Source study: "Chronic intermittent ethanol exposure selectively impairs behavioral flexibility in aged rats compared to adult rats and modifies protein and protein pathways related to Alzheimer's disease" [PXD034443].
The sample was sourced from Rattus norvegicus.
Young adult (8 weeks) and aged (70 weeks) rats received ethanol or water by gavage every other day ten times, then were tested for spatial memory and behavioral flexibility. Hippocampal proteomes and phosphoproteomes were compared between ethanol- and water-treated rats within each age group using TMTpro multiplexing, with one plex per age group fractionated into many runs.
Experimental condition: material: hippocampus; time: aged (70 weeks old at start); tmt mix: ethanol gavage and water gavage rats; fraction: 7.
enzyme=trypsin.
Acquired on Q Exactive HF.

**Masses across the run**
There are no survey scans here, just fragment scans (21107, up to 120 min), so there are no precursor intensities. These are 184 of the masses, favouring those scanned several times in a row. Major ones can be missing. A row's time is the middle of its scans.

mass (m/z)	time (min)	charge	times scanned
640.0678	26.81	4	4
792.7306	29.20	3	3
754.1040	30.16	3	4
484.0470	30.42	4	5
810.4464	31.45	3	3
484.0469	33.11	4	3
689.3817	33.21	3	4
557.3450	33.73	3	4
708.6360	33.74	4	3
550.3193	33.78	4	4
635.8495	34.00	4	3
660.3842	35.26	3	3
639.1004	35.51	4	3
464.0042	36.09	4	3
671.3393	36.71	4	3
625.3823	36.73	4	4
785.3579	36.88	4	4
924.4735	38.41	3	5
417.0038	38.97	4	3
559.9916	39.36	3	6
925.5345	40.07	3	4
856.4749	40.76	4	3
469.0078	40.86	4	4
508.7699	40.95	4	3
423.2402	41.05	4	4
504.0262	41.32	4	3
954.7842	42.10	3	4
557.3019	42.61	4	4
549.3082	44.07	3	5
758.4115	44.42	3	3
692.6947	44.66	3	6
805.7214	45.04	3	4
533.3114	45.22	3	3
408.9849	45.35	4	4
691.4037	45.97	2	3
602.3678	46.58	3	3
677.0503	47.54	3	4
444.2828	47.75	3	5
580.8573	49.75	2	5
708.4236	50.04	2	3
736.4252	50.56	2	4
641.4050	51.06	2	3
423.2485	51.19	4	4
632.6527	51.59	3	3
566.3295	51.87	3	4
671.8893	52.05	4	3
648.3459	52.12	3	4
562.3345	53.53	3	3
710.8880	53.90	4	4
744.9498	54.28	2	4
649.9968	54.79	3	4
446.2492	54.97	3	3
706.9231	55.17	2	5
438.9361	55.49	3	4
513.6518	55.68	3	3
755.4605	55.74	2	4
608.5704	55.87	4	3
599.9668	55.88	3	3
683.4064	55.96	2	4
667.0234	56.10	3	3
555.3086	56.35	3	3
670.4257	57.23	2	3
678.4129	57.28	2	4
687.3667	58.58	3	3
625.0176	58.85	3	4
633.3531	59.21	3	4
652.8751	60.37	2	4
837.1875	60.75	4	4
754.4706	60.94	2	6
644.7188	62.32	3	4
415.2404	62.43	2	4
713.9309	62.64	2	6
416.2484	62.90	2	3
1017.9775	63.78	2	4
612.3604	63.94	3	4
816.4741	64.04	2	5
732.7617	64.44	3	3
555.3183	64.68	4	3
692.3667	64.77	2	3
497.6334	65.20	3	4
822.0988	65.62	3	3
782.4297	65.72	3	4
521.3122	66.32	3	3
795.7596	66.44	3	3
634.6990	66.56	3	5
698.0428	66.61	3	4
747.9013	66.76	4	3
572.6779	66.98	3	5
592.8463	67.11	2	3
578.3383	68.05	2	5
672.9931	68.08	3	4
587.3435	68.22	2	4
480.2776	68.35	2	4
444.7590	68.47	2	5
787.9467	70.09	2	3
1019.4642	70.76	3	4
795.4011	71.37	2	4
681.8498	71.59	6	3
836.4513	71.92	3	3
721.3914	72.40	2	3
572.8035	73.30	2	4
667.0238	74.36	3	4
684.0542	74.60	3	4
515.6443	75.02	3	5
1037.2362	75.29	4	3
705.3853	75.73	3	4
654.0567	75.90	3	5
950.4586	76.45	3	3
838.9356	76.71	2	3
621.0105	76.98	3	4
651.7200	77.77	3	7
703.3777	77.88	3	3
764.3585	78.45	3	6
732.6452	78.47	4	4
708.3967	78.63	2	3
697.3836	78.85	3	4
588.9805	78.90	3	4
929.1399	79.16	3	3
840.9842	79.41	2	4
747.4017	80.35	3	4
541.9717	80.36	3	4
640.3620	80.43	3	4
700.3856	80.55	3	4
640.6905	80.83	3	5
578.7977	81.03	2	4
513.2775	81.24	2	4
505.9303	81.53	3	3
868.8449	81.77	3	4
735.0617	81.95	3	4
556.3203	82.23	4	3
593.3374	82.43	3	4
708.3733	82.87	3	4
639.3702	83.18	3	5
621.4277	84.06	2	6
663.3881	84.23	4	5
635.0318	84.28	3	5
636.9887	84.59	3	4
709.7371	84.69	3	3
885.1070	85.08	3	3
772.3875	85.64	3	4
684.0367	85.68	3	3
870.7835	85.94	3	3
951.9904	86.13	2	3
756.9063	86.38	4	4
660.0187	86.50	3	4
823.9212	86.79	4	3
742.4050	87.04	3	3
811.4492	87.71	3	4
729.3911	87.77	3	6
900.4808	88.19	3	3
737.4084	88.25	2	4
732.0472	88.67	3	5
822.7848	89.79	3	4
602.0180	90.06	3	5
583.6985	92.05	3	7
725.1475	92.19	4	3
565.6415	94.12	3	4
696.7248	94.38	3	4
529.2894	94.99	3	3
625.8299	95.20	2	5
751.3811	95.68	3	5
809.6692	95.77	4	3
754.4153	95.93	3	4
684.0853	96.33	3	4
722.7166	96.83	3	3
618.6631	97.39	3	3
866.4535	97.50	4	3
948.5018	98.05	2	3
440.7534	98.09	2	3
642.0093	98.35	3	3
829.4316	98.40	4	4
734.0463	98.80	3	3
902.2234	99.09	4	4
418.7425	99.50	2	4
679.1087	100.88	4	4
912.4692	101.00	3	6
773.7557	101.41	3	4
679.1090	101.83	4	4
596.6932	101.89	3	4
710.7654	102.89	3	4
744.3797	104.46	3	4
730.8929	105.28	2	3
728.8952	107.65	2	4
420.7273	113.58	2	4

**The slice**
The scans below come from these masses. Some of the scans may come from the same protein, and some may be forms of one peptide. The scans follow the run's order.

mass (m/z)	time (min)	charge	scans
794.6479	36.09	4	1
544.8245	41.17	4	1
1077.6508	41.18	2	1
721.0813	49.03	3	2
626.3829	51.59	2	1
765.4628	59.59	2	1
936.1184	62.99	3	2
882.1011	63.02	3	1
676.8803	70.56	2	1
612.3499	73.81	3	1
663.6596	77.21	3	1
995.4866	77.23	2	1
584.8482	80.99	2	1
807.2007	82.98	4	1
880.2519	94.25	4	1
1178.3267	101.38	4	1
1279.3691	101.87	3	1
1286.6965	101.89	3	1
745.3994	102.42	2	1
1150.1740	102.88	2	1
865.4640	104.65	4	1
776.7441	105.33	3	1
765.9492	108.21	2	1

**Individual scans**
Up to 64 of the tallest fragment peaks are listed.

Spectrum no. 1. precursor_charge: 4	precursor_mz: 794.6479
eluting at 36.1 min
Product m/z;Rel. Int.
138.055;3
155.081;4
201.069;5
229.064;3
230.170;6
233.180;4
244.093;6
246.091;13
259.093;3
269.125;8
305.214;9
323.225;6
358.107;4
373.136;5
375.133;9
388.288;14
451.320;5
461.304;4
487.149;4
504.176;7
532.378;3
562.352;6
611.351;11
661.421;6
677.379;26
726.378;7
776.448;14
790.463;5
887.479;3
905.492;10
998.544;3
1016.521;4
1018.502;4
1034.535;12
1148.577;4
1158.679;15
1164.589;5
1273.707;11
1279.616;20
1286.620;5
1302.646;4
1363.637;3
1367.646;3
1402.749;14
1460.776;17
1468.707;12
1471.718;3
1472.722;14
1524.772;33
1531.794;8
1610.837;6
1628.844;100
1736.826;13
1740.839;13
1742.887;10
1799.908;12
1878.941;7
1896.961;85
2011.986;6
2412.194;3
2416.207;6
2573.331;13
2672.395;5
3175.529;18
Potential peptides:
1. MNEEVK(+304.21)EDPGNPEEDK(+304.21)DC(+57.02)K(+304.21) (high)
Interpreted peaks: y1 = 451.32; y2 = 611.35; y3 = 726.38; y4 = 1158.68; y5 = 1273.71; y6 = 1402.75; y7 = 1531.79; y8 = 1628.84; y9 = 1742.89; y10 = 1799.91; y11 = 1896.96; y12 = 2011.99; y14 = 2573.33; y15 = 2672.40; b2 = 246.09; b3 = 375.13; b4 = 504.18; b7 = 1164.59; b8 = 1279.62; y8-H2O = 1610.84; y11-H2O = 1878.94; b2-NH3 = 229.06; b3-NH3 = 358.11; b4-NH3 = 487.15; PG internal = 155.08; NE internal = 244.09; EE internal = 259.09; PGN internal = 269.13; NEE internal = 373.14; VK(+304.21) internal = 532.38; K(+304.21)E internal = 562.35; EVK(+304.21) internal = 661.42; K(+304.21)ED internal = 677.38; VK(+304.21)ED internal = 776.45; EEVK(+304.21) internal = 790.46; PEEDK(+304.21)D internal = 1018.50; whole tag = 305.21

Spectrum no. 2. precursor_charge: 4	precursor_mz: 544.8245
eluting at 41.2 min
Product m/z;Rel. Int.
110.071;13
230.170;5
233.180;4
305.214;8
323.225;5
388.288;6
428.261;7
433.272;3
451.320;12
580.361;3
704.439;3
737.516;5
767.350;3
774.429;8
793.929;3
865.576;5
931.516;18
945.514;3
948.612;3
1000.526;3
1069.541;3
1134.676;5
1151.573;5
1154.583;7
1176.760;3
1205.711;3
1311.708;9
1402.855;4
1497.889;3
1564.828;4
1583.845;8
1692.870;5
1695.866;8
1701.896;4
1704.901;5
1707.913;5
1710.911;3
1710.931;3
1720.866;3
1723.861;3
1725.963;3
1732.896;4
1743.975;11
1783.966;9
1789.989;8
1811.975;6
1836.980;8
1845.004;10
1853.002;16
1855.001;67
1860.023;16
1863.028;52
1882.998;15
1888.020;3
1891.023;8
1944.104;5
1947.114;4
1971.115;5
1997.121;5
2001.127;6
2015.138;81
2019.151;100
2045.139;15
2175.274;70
Potential peptides: no peptide assigned

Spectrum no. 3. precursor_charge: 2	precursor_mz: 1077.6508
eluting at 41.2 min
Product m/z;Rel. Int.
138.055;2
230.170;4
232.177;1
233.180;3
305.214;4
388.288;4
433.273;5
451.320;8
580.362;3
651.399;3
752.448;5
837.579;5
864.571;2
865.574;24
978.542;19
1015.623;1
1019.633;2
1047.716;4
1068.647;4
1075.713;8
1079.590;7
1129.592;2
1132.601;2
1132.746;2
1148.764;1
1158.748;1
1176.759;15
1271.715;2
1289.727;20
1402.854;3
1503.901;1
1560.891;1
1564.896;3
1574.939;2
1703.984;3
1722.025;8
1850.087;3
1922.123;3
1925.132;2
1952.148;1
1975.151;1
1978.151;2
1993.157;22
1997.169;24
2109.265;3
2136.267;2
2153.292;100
Potential peptides:
1. (+304.21)-QK(+304.21)PITPETAEK(+304.21) (high)
Interpreted peaks: y1 = 451.32; y2 = 580.36; y3 = 651.40; y4 = 752.45; y6 = 978.54; y7 = 1079.59; y9 = 1289.73; y10 = 1722.03; b1 = 433.27; b2 = 865.57; b4 = 1075.71; b5 = 1176.76; b7 = 1402.85; b8 = 1503.90; b9 = 1574.94; b10 = 1703.98; y9-H2O = 1271.72; b5-H2O = 1158.75; a2 = 837.58; a4 = 1047.72; a5 = 1148.76; prec-H2O 2+ = 1068.65; whole tag = 305.21

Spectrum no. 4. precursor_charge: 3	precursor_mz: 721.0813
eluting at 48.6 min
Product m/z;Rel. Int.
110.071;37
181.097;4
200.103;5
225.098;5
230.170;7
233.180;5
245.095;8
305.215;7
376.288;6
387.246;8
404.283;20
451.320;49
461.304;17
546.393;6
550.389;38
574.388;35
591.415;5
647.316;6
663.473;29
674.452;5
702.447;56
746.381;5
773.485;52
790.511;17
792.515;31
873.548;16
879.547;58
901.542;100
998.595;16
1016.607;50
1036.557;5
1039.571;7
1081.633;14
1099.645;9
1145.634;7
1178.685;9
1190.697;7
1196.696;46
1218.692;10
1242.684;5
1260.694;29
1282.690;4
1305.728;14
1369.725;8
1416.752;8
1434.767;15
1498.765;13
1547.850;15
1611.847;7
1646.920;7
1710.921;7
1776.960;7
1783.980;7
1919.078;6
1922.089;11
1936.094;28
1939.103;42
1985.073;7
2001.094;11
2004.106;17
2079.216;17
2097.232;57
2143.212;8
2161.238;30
Potential peptides:
1. (+304.21)-VGLQAQPM(+15.99)HSELVK(+304.21) (high)
Interpreted peaks: y1 = 451.32; y2 = 550.39; y3 = 663.47; y4 = 792.52; y5 = 879.55; y6 = 1016.61; y8 = 1260.69; b1 = 404.28; b2 = 461.30; b3 = 574.39; b4 = 702.45; b5 = 773.49; b6 = 901.54; b7 = 998.60; b8 = 1145.63; b9 = 1282.69; b10 = 1369.73; b11 = 1498.77; b12 = 1611.85; b13 = 1710.92; y7-CH4SO = 1099.65; y8-CH4SO = 1196.70; y8-H2O = 1242.68; b8-CH4SO = 1081.63; b9-CH4SO = 1218.69; b10-CH4SO = 1305.73; b11-CH4SO = 1434.77; b12-CH4SO = 1547.85; b13-CH4SO = 1646.92; a1 = 376.29; a3 = 546.39; a4 = 674.45; a6 = 873.55; prec = 2161.24; QA internal = 200.10; HS internal = 225.10; PM(+15.99) internal = 245.10; immonium H = 110.07; whole tag = 305.22

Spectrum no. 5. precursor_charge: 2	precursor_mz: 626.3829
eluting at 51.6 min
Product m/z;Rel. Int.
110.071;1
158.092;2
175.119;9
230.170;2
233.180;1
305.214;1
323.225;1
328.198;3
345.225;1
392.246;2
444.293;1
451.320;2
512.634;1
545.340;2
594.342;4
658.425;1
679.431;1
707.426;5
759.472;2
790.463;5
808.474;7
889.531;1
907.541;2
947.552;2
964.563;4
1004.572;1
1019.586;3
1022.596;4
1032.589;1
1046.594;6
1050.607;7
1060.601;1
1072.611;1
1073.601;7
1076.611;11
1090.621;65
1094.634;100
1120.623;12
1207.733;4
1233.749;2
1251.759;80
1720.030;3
Potential peptides:
1. (+304.21)-STTITVGLR (fairly high)
Interpreted peaks: y1 = 175.12; y3 = 345.23; y4 = 444.29; y5 = 545.34; y6 = 658.43; y7 = 759.47; b1 = 392.25; b3 = 594.34; b4 = 707.43; b5 = 808.47; b6 = 907.54; b7 = 964.56; y1-NH3 = 158.09; y3-NH3 = 328.20; b5-H2O = 790.46; b6-H2O = 889.53; a4 = 679.43; prec = 1251.76; whole tag = 305.21

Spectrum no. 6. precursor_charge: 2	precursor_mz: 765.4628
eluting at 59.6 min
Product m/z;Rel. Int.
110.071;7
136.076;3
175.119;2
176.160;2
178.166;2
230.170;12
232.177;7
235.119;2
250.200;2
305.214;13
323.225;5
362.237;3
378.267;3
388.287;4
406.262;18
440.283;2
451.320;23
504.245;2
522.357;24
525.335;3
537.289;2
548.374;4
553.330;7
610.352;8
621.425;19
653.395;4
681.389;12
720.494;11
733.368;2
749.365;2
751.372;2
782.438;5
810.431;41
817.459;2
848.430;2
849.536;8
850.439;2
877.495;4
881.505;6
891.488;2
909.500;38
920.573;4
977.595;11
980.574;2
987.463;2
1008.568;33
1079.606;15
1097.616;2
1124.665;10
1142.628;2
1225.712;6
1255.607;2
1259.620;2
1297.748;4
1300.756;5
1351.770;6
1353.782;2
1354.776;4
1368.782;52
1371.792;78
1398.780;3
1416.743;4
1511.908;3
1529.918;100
Potential peptides:
1. (+304.21)-TFGAEVVAK(+304.21) (high)
Interpreted peaks: y1 = 451.32; y2 = 522.36; y3 = 621.43; y4 = 720.49; y5 = 849.54; y6 = 920.57; y7 = 977.60; y8 = 1124.67; b1 = 406.26; b2 = 553.33; b3 = 610.35; b4 = 681.39; b5 = 810.43; b6 = 909.50; b7 = 1008.57; b8 = 1079.61; b6-H2O = 891.49; a1 = 378.27; a2 = 525.34; a4 = 653.40; a5 = 782.44; a6 = 881.51; a7 = 980.57; prec = 1529.92; whole tag = 305.21

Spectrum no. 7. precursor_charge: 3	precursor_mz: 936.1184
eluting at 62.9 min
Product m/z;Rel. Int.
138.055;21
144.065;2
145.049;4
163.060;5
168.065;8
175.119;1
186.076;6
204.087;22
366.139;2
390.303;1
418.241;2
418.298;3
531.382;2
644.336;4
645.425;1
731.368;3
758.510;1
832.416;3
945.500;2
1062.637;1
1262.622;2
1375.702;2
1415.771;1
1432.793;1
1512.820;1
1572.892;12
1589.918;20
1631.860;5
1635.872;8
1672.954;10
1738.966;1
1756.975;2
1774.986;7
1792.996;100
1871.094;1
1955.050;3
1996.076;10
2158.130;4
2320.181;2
Potential peptides:
1. (+304.21)-LLN(+1216.42)LTSPEATAR (fairly high)
Interpreted peaks: y1 = 175.12; y4 = 418.24; y6 = 644.34; y7 = 731.37; y8 = 832.42; y9 = 945.50; b1 = 418.30; b2 = 531.38; b3 = 645.43; b4 = 758.51; a1 = 390.30; oxonium HexNAc fragment = 138.06; oxonium HexNAc fragment = 144.07; oxonium HexNAc-2H2O = 168.07; oxonium HexNAc-H2O = 186.08; oxonium HexNAc = 204.09; oxonium HexHexNAc = 366.14; Y0 = 1589.92; Y1 = 1793.00; Y2 = 1996.08; Y3 = 2158.13; Y4 = 2320.18

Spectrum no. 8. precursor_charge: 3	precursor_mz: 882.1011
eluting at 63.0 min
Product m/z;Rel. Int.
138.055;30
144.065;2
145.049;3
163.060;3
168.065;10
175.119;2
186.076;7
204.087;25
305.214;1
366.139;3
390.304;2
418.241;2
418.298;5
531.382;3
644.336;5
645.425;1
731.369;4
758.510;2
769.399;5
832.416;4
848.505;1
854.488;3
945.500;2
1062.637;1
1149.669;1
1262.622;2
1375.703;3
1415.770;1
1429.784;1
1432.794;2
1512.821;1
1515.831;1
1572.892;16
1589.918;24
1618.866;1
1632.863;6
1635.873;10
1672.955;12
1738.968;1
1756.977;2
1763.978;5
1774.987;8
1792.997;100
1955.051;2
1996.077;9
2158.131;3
Potential peptides:
1. (+304.21)-LLN(+1054.37)LTSPEATAR (fairly high)
Interpreted peaks: y1 = 175.12; y4 = 418.24; y6 = 644.34; y7 = 731.37; y8 = 832.42; y9 = 945.50; b1 = 418.30; b2 = 531.38; b3 = 645.43; b4 = 758.51; a1 = 390.30; oxonium HexNAc fragment = 138.06; oxonium HexNAc fragment = 144.07; oxonium HexNAc-2H2O = 168.07; oxonium HexNAc-H2O = 186.08; oxonium HexNAc = 204.09; oxonium HexHexNAc = 366.14; Y0 = 1589.92; Y1 = 1793.00; Y2 = 1996.08; Y3 = 2158.13; whole tag = 305.21

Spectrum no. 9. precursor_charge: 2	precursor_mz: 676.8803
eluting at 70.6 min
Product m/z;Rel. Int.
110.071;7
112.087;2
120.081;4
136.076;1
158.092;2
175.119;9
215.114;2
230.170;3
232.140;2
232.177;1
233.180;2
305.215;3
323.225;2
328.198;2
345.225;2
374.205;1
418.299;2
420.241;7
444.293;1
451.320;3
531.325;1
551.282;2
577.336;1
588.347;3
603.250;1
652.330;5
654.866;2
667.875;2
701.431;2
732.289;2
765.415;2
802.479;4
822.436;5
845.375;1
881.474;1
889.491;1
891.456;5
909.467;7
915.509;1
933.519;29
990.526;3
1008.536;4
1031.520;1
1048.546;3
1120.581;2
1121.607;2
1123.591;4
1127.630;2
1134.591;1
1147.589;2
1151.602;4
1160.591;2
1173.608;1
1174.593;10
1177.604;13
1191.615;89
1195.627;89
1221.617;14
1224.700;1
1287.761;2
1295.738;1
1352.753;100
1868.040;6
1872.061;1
Potential peptides:
1. (+304.21)-DMTLGSVLGR (high)
Interpreted peaks: y1 = 175.12; y2 = 232.14; y3 = 345.23; y4 = 444.29; y5 = 531.33; y6 = 588.35; y7 = 701.43; y8 = 802.48; y9 = 933.52; b1 = 420.24; b2 = 551.28; b3 = 652.33; b4 = 765.42; b5 = 822.44; b6 = 909.47; b7 = 1008.54; y1-NH3 = 158.09; y2-NH3 = 215.11; y3-NH3 = 328.20; y9-H2O = 915.51; b6-H2O = 891.46; b7-H2O = 990.53; a6 = 881.47; prec-H2O 2+ = 667.88; prec = 1352.75; immonium R-NH3 = 112.09; whole tag = 305.22

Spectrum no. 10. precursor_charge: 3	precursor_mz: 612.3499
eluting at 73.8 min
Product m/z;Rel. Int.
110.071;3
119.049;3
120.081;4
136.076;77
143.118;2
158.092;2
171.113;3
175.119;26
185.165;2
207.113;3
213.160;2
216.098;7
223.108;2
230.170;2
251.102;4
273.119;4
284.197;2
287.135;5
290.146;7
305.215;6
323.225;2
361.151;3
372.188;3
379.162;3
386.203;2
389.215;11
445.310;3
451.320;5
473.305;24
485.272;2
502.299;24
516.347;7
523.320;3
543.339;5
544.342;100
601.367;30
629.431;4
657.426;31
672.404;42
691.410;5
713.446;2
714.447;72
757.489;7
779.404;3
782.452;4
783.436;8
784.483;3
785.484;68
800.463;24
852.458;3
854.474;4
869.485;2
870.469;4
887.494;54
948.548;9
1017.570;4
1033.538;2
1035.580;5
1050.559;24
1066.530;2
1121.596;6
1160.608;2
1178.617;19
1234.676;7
Potential peptides:
1. (+304.21)-PAAIGAYSQAVLVDR (high)
Interpreted peaks: y1 = 175.12; y2 = 290.15; y3 = 389.22; y4 = 502.30; y5 = 601.37; y6 = 672.40; y7 = 800.46; y8 = 887.49; y9 = 1050.56; y10 = 1121.60; y11 = 1178.62; b2 = 473.31; b3 = 544.34; b4 = 657.43; b5 = 714.45; b6 = 785.48; b7 = 948.55; b8 = 1035.58; b10 = 1234.68; y1-NH3 = 158.09; y2-NH3 = 273.12; y3-NH3 = 372.19; y4-NH3 = 485.27; y7-H2O = 782.45; y7-NH3 = 783.44; y8-H2O = 869.49; y8-NH3 = 870.47; y9-NH3 = 1033.54; y11-H2O = 1160.61; b8-H2O = 1017.57; a2 = 445.31; a3 = 516.35; a4 = 629.43; a6 = 757.49; IG-CO internal = 143.12; IG internal = 171.11; VL-CO internal = 185.17; VL internal = 213.16; SQ internal = 216.10; YS-CO internal = 223.11; YS internal = 251.10; AVL internal = 284.20; SQA internal = 287.14; YSQ-H2O internal = 361.15; YSQ internal = 379.16; SQAV internal = 386.20; immonium Y = 136.08; whole tag = 305.22

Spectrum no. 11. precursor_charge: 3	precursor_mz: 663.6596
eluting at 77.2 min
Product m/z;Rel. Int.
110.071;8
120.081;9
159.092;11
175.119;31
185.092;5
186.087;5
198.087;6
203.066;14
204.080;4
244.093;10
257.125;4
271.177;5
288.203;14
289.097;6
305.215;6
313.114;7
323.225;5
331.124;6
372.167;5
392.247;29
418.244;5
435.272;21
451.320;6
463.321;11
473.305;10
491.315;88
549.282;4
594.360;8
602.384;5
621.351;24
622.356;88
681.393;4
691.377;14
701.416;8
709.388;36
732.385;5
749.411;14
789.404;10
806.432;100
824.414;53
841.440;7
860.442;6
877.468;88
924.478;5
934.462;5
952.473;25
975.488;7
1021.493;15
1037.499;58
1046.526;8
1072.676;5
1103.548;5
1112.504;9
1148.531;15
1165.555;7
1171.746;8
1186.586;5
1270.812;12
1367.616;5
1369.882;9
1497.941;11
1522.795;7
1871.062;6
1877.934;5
Potential peptides:
1. (+304.21)-SVMSDQC(+57.02)AGQWFLR (high)
Interpreted peaks: y1 = 175.12; y2 = 288.20; y3 = 435.27; y4 = 621.35; y5 = 749.41; y6 = 806.43; y7 = 877.47; y8 = 1037.50; y9 = 1165.56; y11 = 1367.62; b1 = 392.25; b2 = 491.32; b3 = 622.36; b4 = 709.39; b5 = 824.41; b6 = 952.47; b7 = 1112.50; y2-NH3 = 271.18; y3-NH3 = 418.24; y5-NH3 = 732.39; y6-NH3 = 789.40; y7-NH3 = 860.44; y9-NH3 = 1148.53; b2-H2O = 473.31; b4-H2O = 691.38; b6-H2O = 934.46; a2 = 463.32; a3 = 594.36; a4 = 681.39; a6 = 924.48; GQ internal = 186.09; SD internal = 203.07; DQ internal = 244.09; AGQ internal = 257.13; QC(+57.02) internal = 289.10; SDQ-H2O internal = 313.11; SDQ internal = 331.12; GQW internal = 372.17; immonium F = 120.08; immonium W = 159.09; whole tag = 305.22

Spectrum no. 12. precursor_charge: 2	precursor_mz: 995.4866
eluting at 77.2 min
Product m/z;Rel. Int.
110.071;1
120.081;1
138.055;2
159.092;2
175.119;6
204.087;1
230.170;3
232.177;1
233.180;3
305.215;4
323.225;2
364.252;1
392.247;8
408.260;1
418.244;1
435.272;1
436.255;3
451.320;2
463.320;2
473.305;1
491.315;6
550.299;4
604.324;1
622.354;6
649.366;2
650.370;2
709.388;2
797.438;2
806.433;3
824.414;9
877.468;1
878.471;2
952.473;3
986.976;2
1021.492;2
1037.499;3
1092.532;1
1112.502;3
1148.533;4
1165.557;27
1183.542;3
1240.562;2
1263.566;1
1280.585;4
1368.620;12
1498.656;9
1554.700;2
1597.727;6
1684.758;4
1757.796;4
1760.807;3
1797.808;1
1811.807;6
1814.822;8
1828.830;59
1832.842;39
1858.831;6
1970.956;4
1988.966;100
Potential peptides:
1. (+304.21)-SVMSDQC(+57.02)AGQWFLR picked at isotope +1 (high)
Interpreted peaks: y1 = 175.12; y3 = 435.27; y6 = 806.43; y7 = 877.47; y8 = 1037.50; y9 = 1165.56; y10 = 1280.59; y12 = 1498.66; y13 = 1597.73; b1 = 392.25; b2 = 491.32; b3 = 622.35; b4 = 709.39; b5 = 824.41; b6 = 952.47; b7 = 1112.50; b8 = 1183.54; b9 = 1240.56; b10 = 1368.62; b11 = 1554.70; y3-NH3 = 418.24; y4-NH3 = 604.32; y9-NH3 = 1148.53; y10-NH3 = 1263.57; b2-H2O = 473.31; a1 = 364.25; a2 = 463.32; prec = 1988.97; immonium F = 120.08; immonium W = 159.09; whole tag = 305.22; y7 isotope = 878.47

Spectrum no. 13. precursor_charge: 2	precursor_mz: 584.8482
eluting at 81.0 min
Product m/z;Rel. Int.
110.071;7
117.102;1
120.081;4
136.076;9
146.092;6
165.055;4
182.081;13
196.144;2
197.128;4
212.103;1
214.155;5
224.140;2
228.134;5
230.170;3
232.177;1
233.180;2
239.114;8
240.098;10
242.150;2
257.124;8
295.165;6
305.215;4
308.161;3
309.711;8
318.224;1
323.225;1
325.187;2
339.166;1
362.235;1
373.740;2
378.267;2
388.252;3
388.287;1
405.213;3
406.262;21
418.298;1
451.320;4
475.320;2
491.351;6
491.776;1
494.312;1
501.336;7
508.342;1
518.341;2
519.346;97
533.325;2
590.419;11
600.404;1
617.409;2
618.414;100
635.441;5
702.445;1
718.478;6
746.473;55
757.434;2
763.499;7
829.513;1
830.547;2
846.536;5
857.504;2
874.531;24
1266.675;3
Potential peptides:
1. (+304.21)-TLVQQLY (high)
Interpreted peaks: y1 = 182.08; y2 = 295.17; b1 = 406.26; b2 = 519.35; b3 = 618.41; b4 = 746.47; b5 = 874.53; y3-H2O = 405.21; b2-H2O = 501.34; b3-H2O = 600.40; b5-NH3 = 857.50; a1 = 378.27; a2 = 491.35; a3 = 590.42; a4 = 718.48; a5 = 846.54; QL-CO internal = 214.16; VQ internal = 228.13; QL internal = 242.15; QQ internal = 257.12; immonium Y = 136.08; whole tag = 305.22

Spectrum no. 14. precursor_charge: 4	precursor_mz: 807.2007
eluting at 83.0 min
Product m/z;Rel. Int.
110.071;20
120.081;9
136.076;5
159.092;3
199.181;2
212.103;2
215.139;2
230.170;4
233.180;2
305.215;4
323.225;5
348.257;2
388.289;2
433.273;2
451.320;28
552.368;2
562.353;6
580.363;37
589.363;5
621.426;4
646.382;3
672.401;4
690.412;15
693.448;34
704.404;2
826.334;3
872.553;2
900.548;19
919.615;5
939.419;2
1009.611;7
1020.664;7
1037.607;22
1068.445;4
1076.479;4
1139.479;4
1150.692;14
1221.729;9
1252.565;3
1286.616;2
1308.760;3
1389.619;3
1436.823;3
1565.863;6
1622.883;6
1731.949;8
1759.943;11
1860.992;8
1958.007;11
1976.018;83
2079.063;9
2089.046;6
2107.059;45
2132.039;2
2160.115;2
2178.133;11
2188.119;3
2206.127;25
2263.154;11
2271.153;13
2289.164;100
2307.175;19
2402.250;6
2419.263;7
Potential peptides:
1. (+304.21)-QGVTPLHLASQEGHTDMVTLLLEK(+304.21) (high)
Interpreted peaks: y1 = 451.32; y2 = 580.36; y3 = 693.45; y5 = 919.62; y6 = 1020.66; b1 = 433.27; b3 = 589.36; b4 = 690.41; b6 = 900.55; b7 = 1037.61; b8 = 1150.69; b9 = 1221.73; b10 = 1308.76; b11 = 1436.82; b12 = 1565.86; b13 = 1622.88; b14 = 1759.94; b15 = 1860.99; b16 = 1976.02; b17 = 2107.06; b18 = 2206.13; b19 = 2307.18; y2-H2O = 562.35; b4-H2O = 672.40; b16-H2O = 1958.01; b17-H2O = 2089.05; b18-H2O = 2188.12; b19-H2O = 2289.16; b20-H2O = 2402.25; a6 = 872.55; a7 = 1009.61; a14 = 1731.95; a17 = 2079.06; a18 = 2178.13; TL internal = 215.14; immonium H = 110.07; whole tag = 305.22

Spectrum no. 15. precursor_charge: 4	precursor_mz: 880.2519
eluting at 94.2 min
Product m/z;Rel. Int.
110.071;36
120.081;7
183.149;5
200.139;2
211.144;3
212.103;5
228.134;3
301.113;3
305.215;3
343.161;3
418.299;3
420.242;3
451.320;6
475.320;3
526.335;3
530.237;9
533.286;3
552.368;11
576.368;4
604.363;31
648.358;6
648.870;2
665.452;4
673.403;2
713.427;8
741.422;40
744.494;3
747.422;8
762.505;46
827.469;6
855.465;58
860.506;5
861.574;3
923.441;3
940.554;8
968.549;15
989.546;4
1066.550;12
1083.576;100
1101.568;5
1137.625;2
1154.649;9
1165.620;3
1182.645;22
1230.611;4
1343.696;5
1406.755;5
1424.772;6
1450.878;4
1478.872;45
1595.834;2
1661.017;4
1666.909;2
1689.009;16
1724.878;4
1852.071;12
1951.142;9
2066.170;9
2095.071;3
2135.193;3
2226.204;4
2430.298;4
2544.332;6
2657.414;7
Potential peptides:
1. (+304.21)-DVEVLEGK(+304.21)PIYVDC(+57.02)FGNLVPLTK(+304.21) (high)
Interpreted peaks: y1 = 451.32; y2 = 552.37; y3 = 665.45; y4 = 762.51; y5 = 861.57; y12 = 1666.91; b1 = 420.24; b3 = 648.36; b4 = 747.42; b5 = 860.51; b6 = 989.55; b8 = 1478.87; b10 = 1689.01; b11 = 1852.07; b12 = 1951.14; b13 = 2066.17; b14 = 2226.20; b16 = 2430.30; b17 = 2544.33; b18 = 2657.41; y4-H2O = 744.49; a8 = 1450.88; a10 = 1661.02; immonium F = 120.08; whole tag = 305.22

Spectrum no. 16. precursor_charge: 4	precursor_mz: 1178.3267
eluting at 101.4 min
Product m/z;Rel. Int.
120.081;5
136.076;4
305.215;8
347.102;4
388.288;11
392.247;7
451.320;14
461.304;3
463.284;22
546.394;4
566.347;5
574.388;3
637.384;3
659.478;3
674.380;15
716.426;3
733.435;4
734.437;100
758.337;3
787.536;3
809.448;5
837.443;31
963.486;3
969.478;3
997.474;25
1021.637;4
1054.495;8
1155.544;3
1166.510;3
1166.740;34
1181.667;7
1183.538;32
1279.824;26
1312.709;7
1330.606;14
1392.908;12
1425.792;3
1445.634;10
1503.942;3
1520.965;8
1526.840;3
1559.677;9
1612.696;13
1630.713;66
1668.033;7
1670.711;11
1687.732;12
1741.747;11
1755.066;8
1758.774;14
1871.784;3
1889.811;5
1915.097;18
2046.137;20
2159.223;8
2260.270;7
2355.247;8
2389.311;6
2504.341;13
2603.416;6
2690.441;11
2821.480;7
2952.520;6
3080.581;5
Potential peptides:
1. (+304.21)-SAPNYC(+57.02)GEFDNAGAMMSVDETLMC(+57.02)SFQILK(+304.21)PADK(+304.21) (high)
Interpreted peaks: y1 = 451.32; y2 = 566.35; y3 = 637.38; y4 = 734.44; y5 = 1166.74; y6 = 1279.82; y7 = 1392.91; y8 = 1520.97; y9 = 1668.03; y10 = 1755.07; y11 = 1915.10; y12 = 2046.14; y13 = 2159.22; y14 = 2260.27; y15 = 2389.31; y16 = 2504.34; y17 = 2603.42; y18 = 2690.44; y19 = 2821.48; y20 = 2952.52; y22 = 3080.58; b1 = 392.25; b2 = 463.28; b4 = 674.38; b5 = 837.44; b6 = 997.47; b7 = 1054.50; b8 = 1183.54; b9 = 1330.61; b10 = 1445.63; b11 = 1559.68; b12 = 1630.71; b13 = 1687.73; b14 = 1758.77; b15 = 1889.81; y4-H2O = 716.43; y8-NH3 = 1503.94; b8-NH3 = 1166.51; b12-H2O = 1612.70; b13-NH3 = 1670.71; b14-NH3 = 1741.75; a5 = 809.45; a6 = 969.48; a8 = 1155.54; C(+57.02)GE internal = 347.10; LK(+304.21) internal = 546.39; ILK(+304.21) internal = 659.48; QILK(+304.21) internal = 787.54; immonium F = 120.08; immonium Y = 136.08; whole tag = 305.22

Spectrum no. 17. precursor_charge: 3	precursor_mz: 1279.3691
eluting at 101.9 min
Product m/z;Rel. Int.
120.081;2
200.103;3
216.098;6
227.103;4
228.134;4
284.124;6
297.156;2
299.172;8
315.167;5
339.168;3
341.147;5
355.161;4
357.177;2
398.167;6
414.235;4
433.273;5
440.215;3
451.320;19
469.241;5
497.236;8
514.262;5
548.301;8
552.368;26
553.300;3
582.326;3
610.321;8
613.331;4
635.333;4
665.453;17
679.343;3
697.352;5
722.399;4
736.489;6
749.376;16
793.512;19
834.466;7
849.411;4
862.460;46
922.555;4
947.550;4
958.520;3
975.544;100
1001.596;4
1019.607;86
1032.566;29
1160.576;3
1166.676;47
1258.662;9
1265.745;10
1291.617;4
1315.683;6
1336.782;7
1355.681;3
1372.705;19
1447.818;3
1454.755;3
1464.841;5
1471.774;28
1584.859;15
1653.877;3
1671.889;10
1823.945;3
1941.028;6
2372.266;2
Potential peptides:
1. (+304.21)-QDSNLIGPEGGVLSSTVVSQVQAVFPEGALTK(+304.21) (high)
Interpreted peaks: y1 = 451.32; y2 = 552.37; y3 = 665.45; y4 = 736.49; y5 = 793.51; y6 = 922.56; y7 = 1019.61; y8 = 1166.68; y9 = 1265.75; y10 = 1336.78; y11 = 1464.84; b1 = 433.27; b2 = 548.30; b3 = 635.33; b4 = 749.38; b5 = 862.46; b6 = 975.54; b7 = 1032.57; b9 = 1258.66; b10 = 1315.68; b11 = 1372.71; b12 = 1471.77; b13 = 1584.86; b14 = 1671.89; b21 = 2372.27; y7-H2O = 1001.60; y11-NH3 = 1447.82; b6-NH3 = 958.52; b11-NH3 = 1355.68; b12-NH3 = 1454.76; b14-H2O = 1653.88; b17-H2O = 1941.03; a5 = 834.47; a6 = 947.55; QA internal = 200.10; SQ internal = 216.10; PE internal = 227.10; NL internal = 228.13; GPE internal = 284.12; SNL-H2O internal = 297.16; VQA internal = 299.17; SNL internal = 315.17; GPEG internal = 341.15; PEGA internal = 355.16; VVSQ internal = 414.24; PEGGV internal = 440.22; PEGGVL internal = 553.30; immonium F = 120.08

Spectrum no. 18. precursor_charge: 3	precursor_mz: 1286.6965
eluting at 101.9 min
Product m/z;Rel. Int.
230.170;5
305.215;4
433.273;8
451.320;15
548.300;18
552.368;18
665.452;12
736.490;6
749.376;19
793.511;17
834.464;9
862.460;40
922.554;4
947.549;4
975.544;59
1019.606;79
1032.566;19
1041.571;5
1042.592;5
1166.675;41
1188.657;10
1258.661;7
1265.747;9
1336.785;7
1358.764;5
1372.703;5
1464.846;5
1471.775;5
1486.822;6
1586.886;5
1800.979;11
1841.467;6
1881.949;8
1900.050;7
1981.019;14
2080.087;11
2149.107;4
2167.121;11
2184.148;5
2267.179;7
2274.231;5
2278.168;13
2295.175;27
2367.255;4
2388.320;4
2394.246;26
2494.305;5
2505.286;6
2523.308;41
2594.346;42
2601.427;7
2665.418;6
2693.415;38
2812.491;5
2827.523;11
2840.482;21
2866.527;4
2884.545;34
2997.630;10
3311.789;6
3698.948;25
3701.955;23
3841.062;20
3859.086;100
Potential peptides: no reliable match

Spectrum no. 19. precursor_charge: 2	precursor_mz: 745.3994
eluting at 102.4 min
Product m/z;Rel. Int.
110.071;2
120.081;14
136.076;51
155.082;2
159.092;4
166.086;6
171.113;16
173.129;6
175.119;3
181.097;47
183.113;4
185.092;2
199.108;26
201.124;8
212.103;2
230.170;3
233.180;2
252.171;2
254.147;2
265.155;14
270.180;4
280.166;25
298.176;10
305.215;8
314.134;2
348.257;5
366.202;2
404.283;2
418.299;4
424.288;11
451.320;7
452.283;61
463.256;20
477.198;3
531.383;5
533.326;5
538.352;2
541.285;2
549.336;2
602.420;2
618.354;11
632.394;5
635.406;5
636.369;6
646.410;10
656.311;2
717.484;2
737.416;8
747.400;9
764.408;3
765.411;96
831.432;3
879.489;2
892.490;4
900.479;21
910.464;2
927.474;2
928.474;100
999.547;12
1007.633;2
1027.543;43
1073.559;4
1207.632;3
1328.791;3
Potential peptides:
1. (+304.21)-FPSEYVPTVF (high)
Interpreted peaks: y1 = 166.09; y2 = 265.16; y3 = 366.20; y4 = 463.26; b1 = 452.28; b2 = 549.34; b3 = 636.37; b4 = 765.41; b5 = 928.47; b6 = 1027.54; b3-H2O = 618.35; b4-H2O = 747.40; b5-H2O = 910.46; b8-H2O = 1207.63; a1 = 424.29; a4 = 737.42; a5 = 900.48; a6 = 999.55; PT-CO internal = 171.11; TV-CO internal = 173.13; PT-H2O internal = 181.10; TV-H2O internal = 183.11; PS internal = 185.09; PT internal = 199.11; TV internal = 201.12; VPT-H2O internal = 280.17; VPT internal = 298.18; PSE internal = 314.13; PSEY internal = 477.20; immonium F = 120.08; immonium Y = 136.08; whole tag = 305.22

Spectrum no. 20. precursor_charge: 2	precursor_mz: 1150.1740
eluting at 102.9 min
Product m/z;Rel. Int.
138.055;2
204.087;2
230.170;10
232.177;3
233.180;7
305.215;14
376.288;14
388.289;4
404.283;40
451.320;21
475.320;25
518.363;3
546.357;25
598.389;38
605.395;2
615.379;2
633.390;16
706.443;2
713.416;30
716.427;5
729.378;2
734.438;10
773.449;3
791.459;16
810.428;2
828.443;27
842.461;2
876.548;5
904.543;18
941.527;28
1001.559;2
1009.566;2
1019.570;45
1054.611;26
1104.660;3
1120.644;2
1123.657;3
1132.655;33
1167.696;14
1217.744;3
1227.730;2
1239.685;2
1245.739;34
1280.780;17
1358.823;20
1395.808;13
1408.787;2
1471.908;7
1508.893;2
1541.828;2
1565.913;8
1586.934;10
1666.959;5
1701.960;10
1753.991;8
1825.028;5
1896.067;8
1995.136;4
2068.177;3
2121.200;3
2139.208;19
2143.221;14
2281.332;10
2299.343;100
Potential peptides:
1. (+304.21)-VAASTGIDLLLLDDFK(+304.21) (high)
Interpreted peaks: y1 = 451.32; y2 = 598.39; y3 = 713.42; y4 = 828.44; y5 = 941.53; y6 = 1054.61; y7 = 1167.70; y8 = 1280.78; y9 = 1395.81; y10 = 1508.89; y11 = 1565.91; y12 = 1666.96; y13 = 1753.99; y14 = 1825.03; y15 = 1896.07; b1 = 404.28; b2 = 475.32; b3 = 546.36; b4 = 633.39; b5 = 734.44; b6 = 791.46; b7 = 904.54; b8 = 1019.57; b9 = 1132.66; b10 = 1245.74; b11 = 1358.82; b12 = 1471.91; b13 = 1586.93; b14 = 1701.96; y4-H2O = 810.43; b4-H2O = 615.38; b5-H2O = 716.43; b6-H2O = 773.45; b8-H2O = 1001.56; b10-H2O = 1227.73; a1 = 376.29; a3 = 518.36; a4 = 605.40; a5 = 706.44; a7 = 876.55; a9 = 1104.66; a10 = 1217.74; prec = 2299.34; whole tag = 305.22

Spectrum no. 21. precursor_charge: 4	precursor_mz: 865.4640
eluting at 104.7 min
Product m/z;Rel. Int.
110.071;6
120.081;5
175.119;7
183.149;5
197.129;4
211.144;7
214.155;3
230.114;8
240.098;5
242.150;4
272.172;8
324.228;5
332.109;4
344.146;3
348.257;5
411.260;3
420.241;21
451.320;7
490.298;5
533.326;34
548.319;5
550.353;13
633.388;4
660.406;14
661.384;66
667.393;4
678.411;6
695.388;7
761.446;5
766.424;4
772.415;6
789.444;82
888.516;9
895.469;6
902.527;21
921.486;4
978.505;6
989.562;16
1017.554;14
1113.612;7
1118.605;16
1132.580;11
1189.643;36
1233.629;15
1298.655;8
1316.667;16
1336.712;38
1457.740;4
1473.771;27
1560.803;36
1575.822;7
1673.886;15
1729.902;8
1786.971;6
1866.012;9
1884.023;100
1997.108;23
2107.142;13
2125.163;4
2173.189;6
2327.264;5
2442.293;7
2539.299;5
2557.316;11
Potential peptides:
1. (+304.21)-DLQQLDDTTQLPLLSHFAETVEGLTTIR (high)
Interpreted peaks: y1 = 175.12; y4 = 490.30; y6 = 660.41; y8 = 888.52; y9 = 989.56; y10 = 1118.61; y11 = 1189.64; y12 = 1336.71; y13 = 1473.77; y14 = 1560.80; y15 = 1673.89; y16 = 1786.97; y17 = 1884.02; y18 = 1997.11; y19 = 2125.16; y20 2+ = 1113.61; y21 = 2327.26; y22 = 2442.29; y23 = 2557.32; b1 = 420.24; b2 = 533.33; b3 = 661.38; b4 = 789.44; b5 = 902.53; b6 = 1017.55; b7 = 1132.58; b8 = 1233.63; b11 = 1575.82; y17-H2O = 1866.01; y19-H2O = 2107.14; y23-H2O = 2539.30; b4-NH3 = 772.42; b9-H2O = 1316.67; a3 = 633.39; a4 = 761.45; LP-CO internal = 183.15; LP internal = 211.14; LQ-CO internal = 214.16; TQ internal = 230.11; LQ internal = 242.15; LPL internal = 324.23; DDT internal = 332.11; LDD internal = 344.15; PLLS internal = 411.26; PLLSH internal = 548.32; PLLSHF internal = 695.39; immonium H = 110.07; immonium F = 120.08

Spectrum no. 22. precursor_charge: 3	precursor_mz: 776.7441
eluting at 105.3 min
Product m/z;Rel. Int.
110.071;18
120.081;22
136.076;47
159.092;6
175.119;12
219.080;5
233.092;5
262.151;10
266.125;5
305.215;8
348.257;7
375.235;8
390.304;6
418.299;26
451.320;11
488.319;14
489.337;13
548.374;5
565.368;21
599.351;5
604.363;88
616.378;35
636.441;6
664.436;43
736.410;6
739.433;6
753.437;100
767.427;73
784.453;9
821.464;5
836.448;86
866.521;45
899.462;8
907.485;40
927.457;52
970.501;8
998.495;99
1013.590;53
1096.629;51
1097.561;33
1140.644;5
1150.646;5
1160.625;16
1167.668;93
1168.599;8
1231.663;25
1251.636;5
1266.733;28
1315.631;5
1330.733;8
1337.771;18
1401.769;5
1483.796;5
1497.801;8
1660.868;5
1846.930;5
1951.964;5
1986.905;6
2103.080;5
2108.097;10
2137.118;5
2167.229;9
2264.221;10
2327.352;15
Potential peptides:
1. (+304.21)-LADYC(+57.02)AVAM(+15.99)FIHQLLSR (high)
Interpreted peaks: y1 = 175.12; y2 = 262.15; y3 = 375.24; y4 = 488.32; y5 = 616.38; y6 = 753.44; y7 = 866.52; y8 = 1013.59; y9 = 1160.63; y10 = 1231.66; y11 = 1330.73; y12 = 1401.77; b1 = 418.30; b2 = 489.34; b3 = 604.36; b4 = 767.43; b5 = 927.46; b6 = 998.50; b7 = 1097.56; b8 = 1168.60; b9 = 1315.63; y5-NH3 = 599.35; y6-NH3 = 736.41; y9-CH4SO = 1096.63; y10-CH4SO = 1167.67; y11-CH4SO = 1266.73; y12-CH4SO = 1337.77; y13-CH4SO = 1497.80; y14-CH4SO = 1660.87; y16-CH4SO = 1846.93; b9-CH4SO = 1251.64; a1 = 390.30; a4 = 739.43; a5 = 899.46; a6 = 970.50; AM(+15.99) internal = 219.08; HQ internal = 266.13; immonium H = 110.07; immonium F = 120.08; immonium Y = 136.08; whole tag = 305.22

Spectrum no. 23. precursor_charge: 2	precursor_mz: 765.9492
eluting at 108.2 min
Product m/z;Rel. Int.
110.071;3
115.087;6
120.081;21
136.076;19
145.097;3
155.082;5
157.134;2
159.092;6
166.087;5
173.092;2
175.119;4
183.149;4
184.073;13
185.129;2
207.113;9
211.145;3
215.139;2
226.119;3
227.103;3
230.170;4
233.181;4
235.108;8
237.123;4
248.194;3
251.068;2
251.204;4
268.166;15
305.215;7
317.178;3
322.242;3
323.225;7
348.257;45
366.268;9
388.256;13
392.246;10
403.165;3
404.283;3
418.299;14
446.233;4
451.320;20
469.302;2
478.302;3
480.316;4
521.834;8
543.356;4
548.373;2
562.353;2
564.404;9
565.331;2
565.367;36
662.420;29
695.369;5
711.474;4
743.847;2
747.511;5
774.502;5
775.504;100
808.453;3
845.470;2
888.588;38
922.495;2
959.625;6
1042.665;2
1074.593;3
Potential peptides:
1. (+304.21)-LFPLLATAYAF (high)
Interpreted peaks: y1 = 166.09; y2 = 237.12; b1 = 418.30; b2 = 565.37; b3 = 662.42; b4 = 775.50; b5 = 888.59; b6 = 959.63; b7-H2O = 1042.67; a4 = 747.51; AT-CO internal = 145.10; AT-H2O internal = 155.08; LA-CO internal = 157.13; AT internal = 173.09; PL-CO internal = 183.15; LA internal = 185.13; AY-CO internal = 207.11; PL internal = 211.15; AY internal = 235.11; immonium F = 120.08; immonium Y = 136.08; whole tag = 305.22

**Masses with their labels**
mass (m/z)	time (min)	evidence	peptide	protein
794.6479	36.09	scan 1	MNEEVK(+304.21)EDPGNPEEDK(+304.21)DC(+57.02)K(+304.21)	Ank2
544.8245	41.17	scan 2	unknown	-
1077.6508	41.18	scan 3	(+304.21)-QK(+304.21)PITPETAEK(+304.21)	Cdc42
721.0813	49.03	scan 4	(+304.21)-VGLQAQPM(+15.99)HSELVK(+304.21)	Ank2
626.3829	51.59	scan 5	(+304.21)-STTITVGLR	Ank2
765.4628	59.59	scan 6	(+304.21)-TFGAEVVAK(+304.21)	Ppp1ca (or a close relative)
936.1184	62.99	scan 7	(+304.21)-LLN(+1216.42)LTSPEATAR	Npdc1
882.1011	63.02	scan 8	(+304.21)-LLN(+1054.37)LTSPEATAR	Npdc1
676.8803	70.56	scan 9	(+304.21)-DMTLGSVLGR	Acox1
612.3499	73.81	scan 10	(+304.21)-PAAIGAYSQAVLVDR	Rida
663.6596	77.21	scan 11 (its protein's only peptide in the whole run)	(+304.21)-SVMSDQC(+57.02)AGQWFLR	Gba2 (rests on one peptide)
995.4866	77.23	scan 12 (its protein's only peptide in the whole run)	(+304.21)-SVMSDQC(+57.02)AGQWFLR picked at isotope +1	Gba2 (rests on one peptide)
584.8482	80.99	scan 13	(+304.21)-TLVQQLY	Mcu
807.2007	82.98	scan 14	(+304.21)-QGVTPLHLASQEGHTDMVTLLLEK(+304.21)	Ank2
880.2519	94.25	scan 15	(+304.21)-DVEVLEGK(+304.21)PIYVDC(+57.02)FGNLVPLTK(+304.21)	Ank2
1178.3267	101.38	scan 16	(+304.21)-SAPNYC(+57.02)GEFDNAGAMMSVDETLMC(+57.02)SFQILK(+304.21)PADK(+304.21)	Ppp1ca
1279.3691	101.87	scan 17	(+304.21)-QDSNLIGPEGGVLSSTVVSQVQAVFPEGALTK(+304.21)	Ank2
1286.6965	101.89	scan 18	unknown	-
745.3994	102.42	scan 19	(+304.21)-FPSEYVPTVF	Cdc42
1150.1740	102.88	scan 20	(+304.21)-VAASTGIDLLLLDDFK(+304.21)	Mcu
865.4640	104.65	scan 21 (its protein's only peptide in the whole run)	(+304.21)-DLQQLDDTTQLPLLSHFAETVEGLTTIR	Abcc8 (rests on one peptide)
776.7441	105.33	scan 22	(+304.21)-LADYC(+57.02)AVAM(+15.99)FIHQLLSR	Npdc1
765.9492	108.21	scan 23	(+304.21)-LFPLLATAYAF	Acox1

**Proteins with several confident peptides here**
- Scans 1, 4, 5, 14, 15 and 17: 6 peptides of Ankyrin 2 (Ank2, F1M9N9). These scans cover residues 640-663, 1150-1181, 1185-1198, 1363-1385, 2053-2061 and 2710-2728 of its 3928 residues.
- Scans 3 and 19: 2 peptides of Cell division control protein 42 homolog (Cdc42, Q8CFN2). These scans cover residues 28-37 and 134-144 of its 191 residues.
- Scans 6 and 16: 2 peptides of Serine/threonine-protein phosphatase PP1-alpha catalytic subunit (Ppp1ca, P62138). These scans cover residues 226-234 and 268-301 of its 330 residues. 1 of the peptides could also come from a close relative.
- Scans 7, 8 and 22: 2 peptides of Ectonucleoside triphosphate diphosphohydrolase 2 (Npdc1, A0ABK0LNF4). These scans cover residues 127-138 and 418-434 of its 518 residues.
- Scans 9 and 23: 2 peptides of Peroxisomal acyl-coenzyme A oxidase 1 (Acox1, P07872). These scans cover residues 331-341 and 614-623 of its 661 residues.
- Scans 13 and 20: 2 peptides of Calcium uniporter protein (Mcu, A6K3V1). These scans cover residues 134-149 and 180-186 of its 350 residues.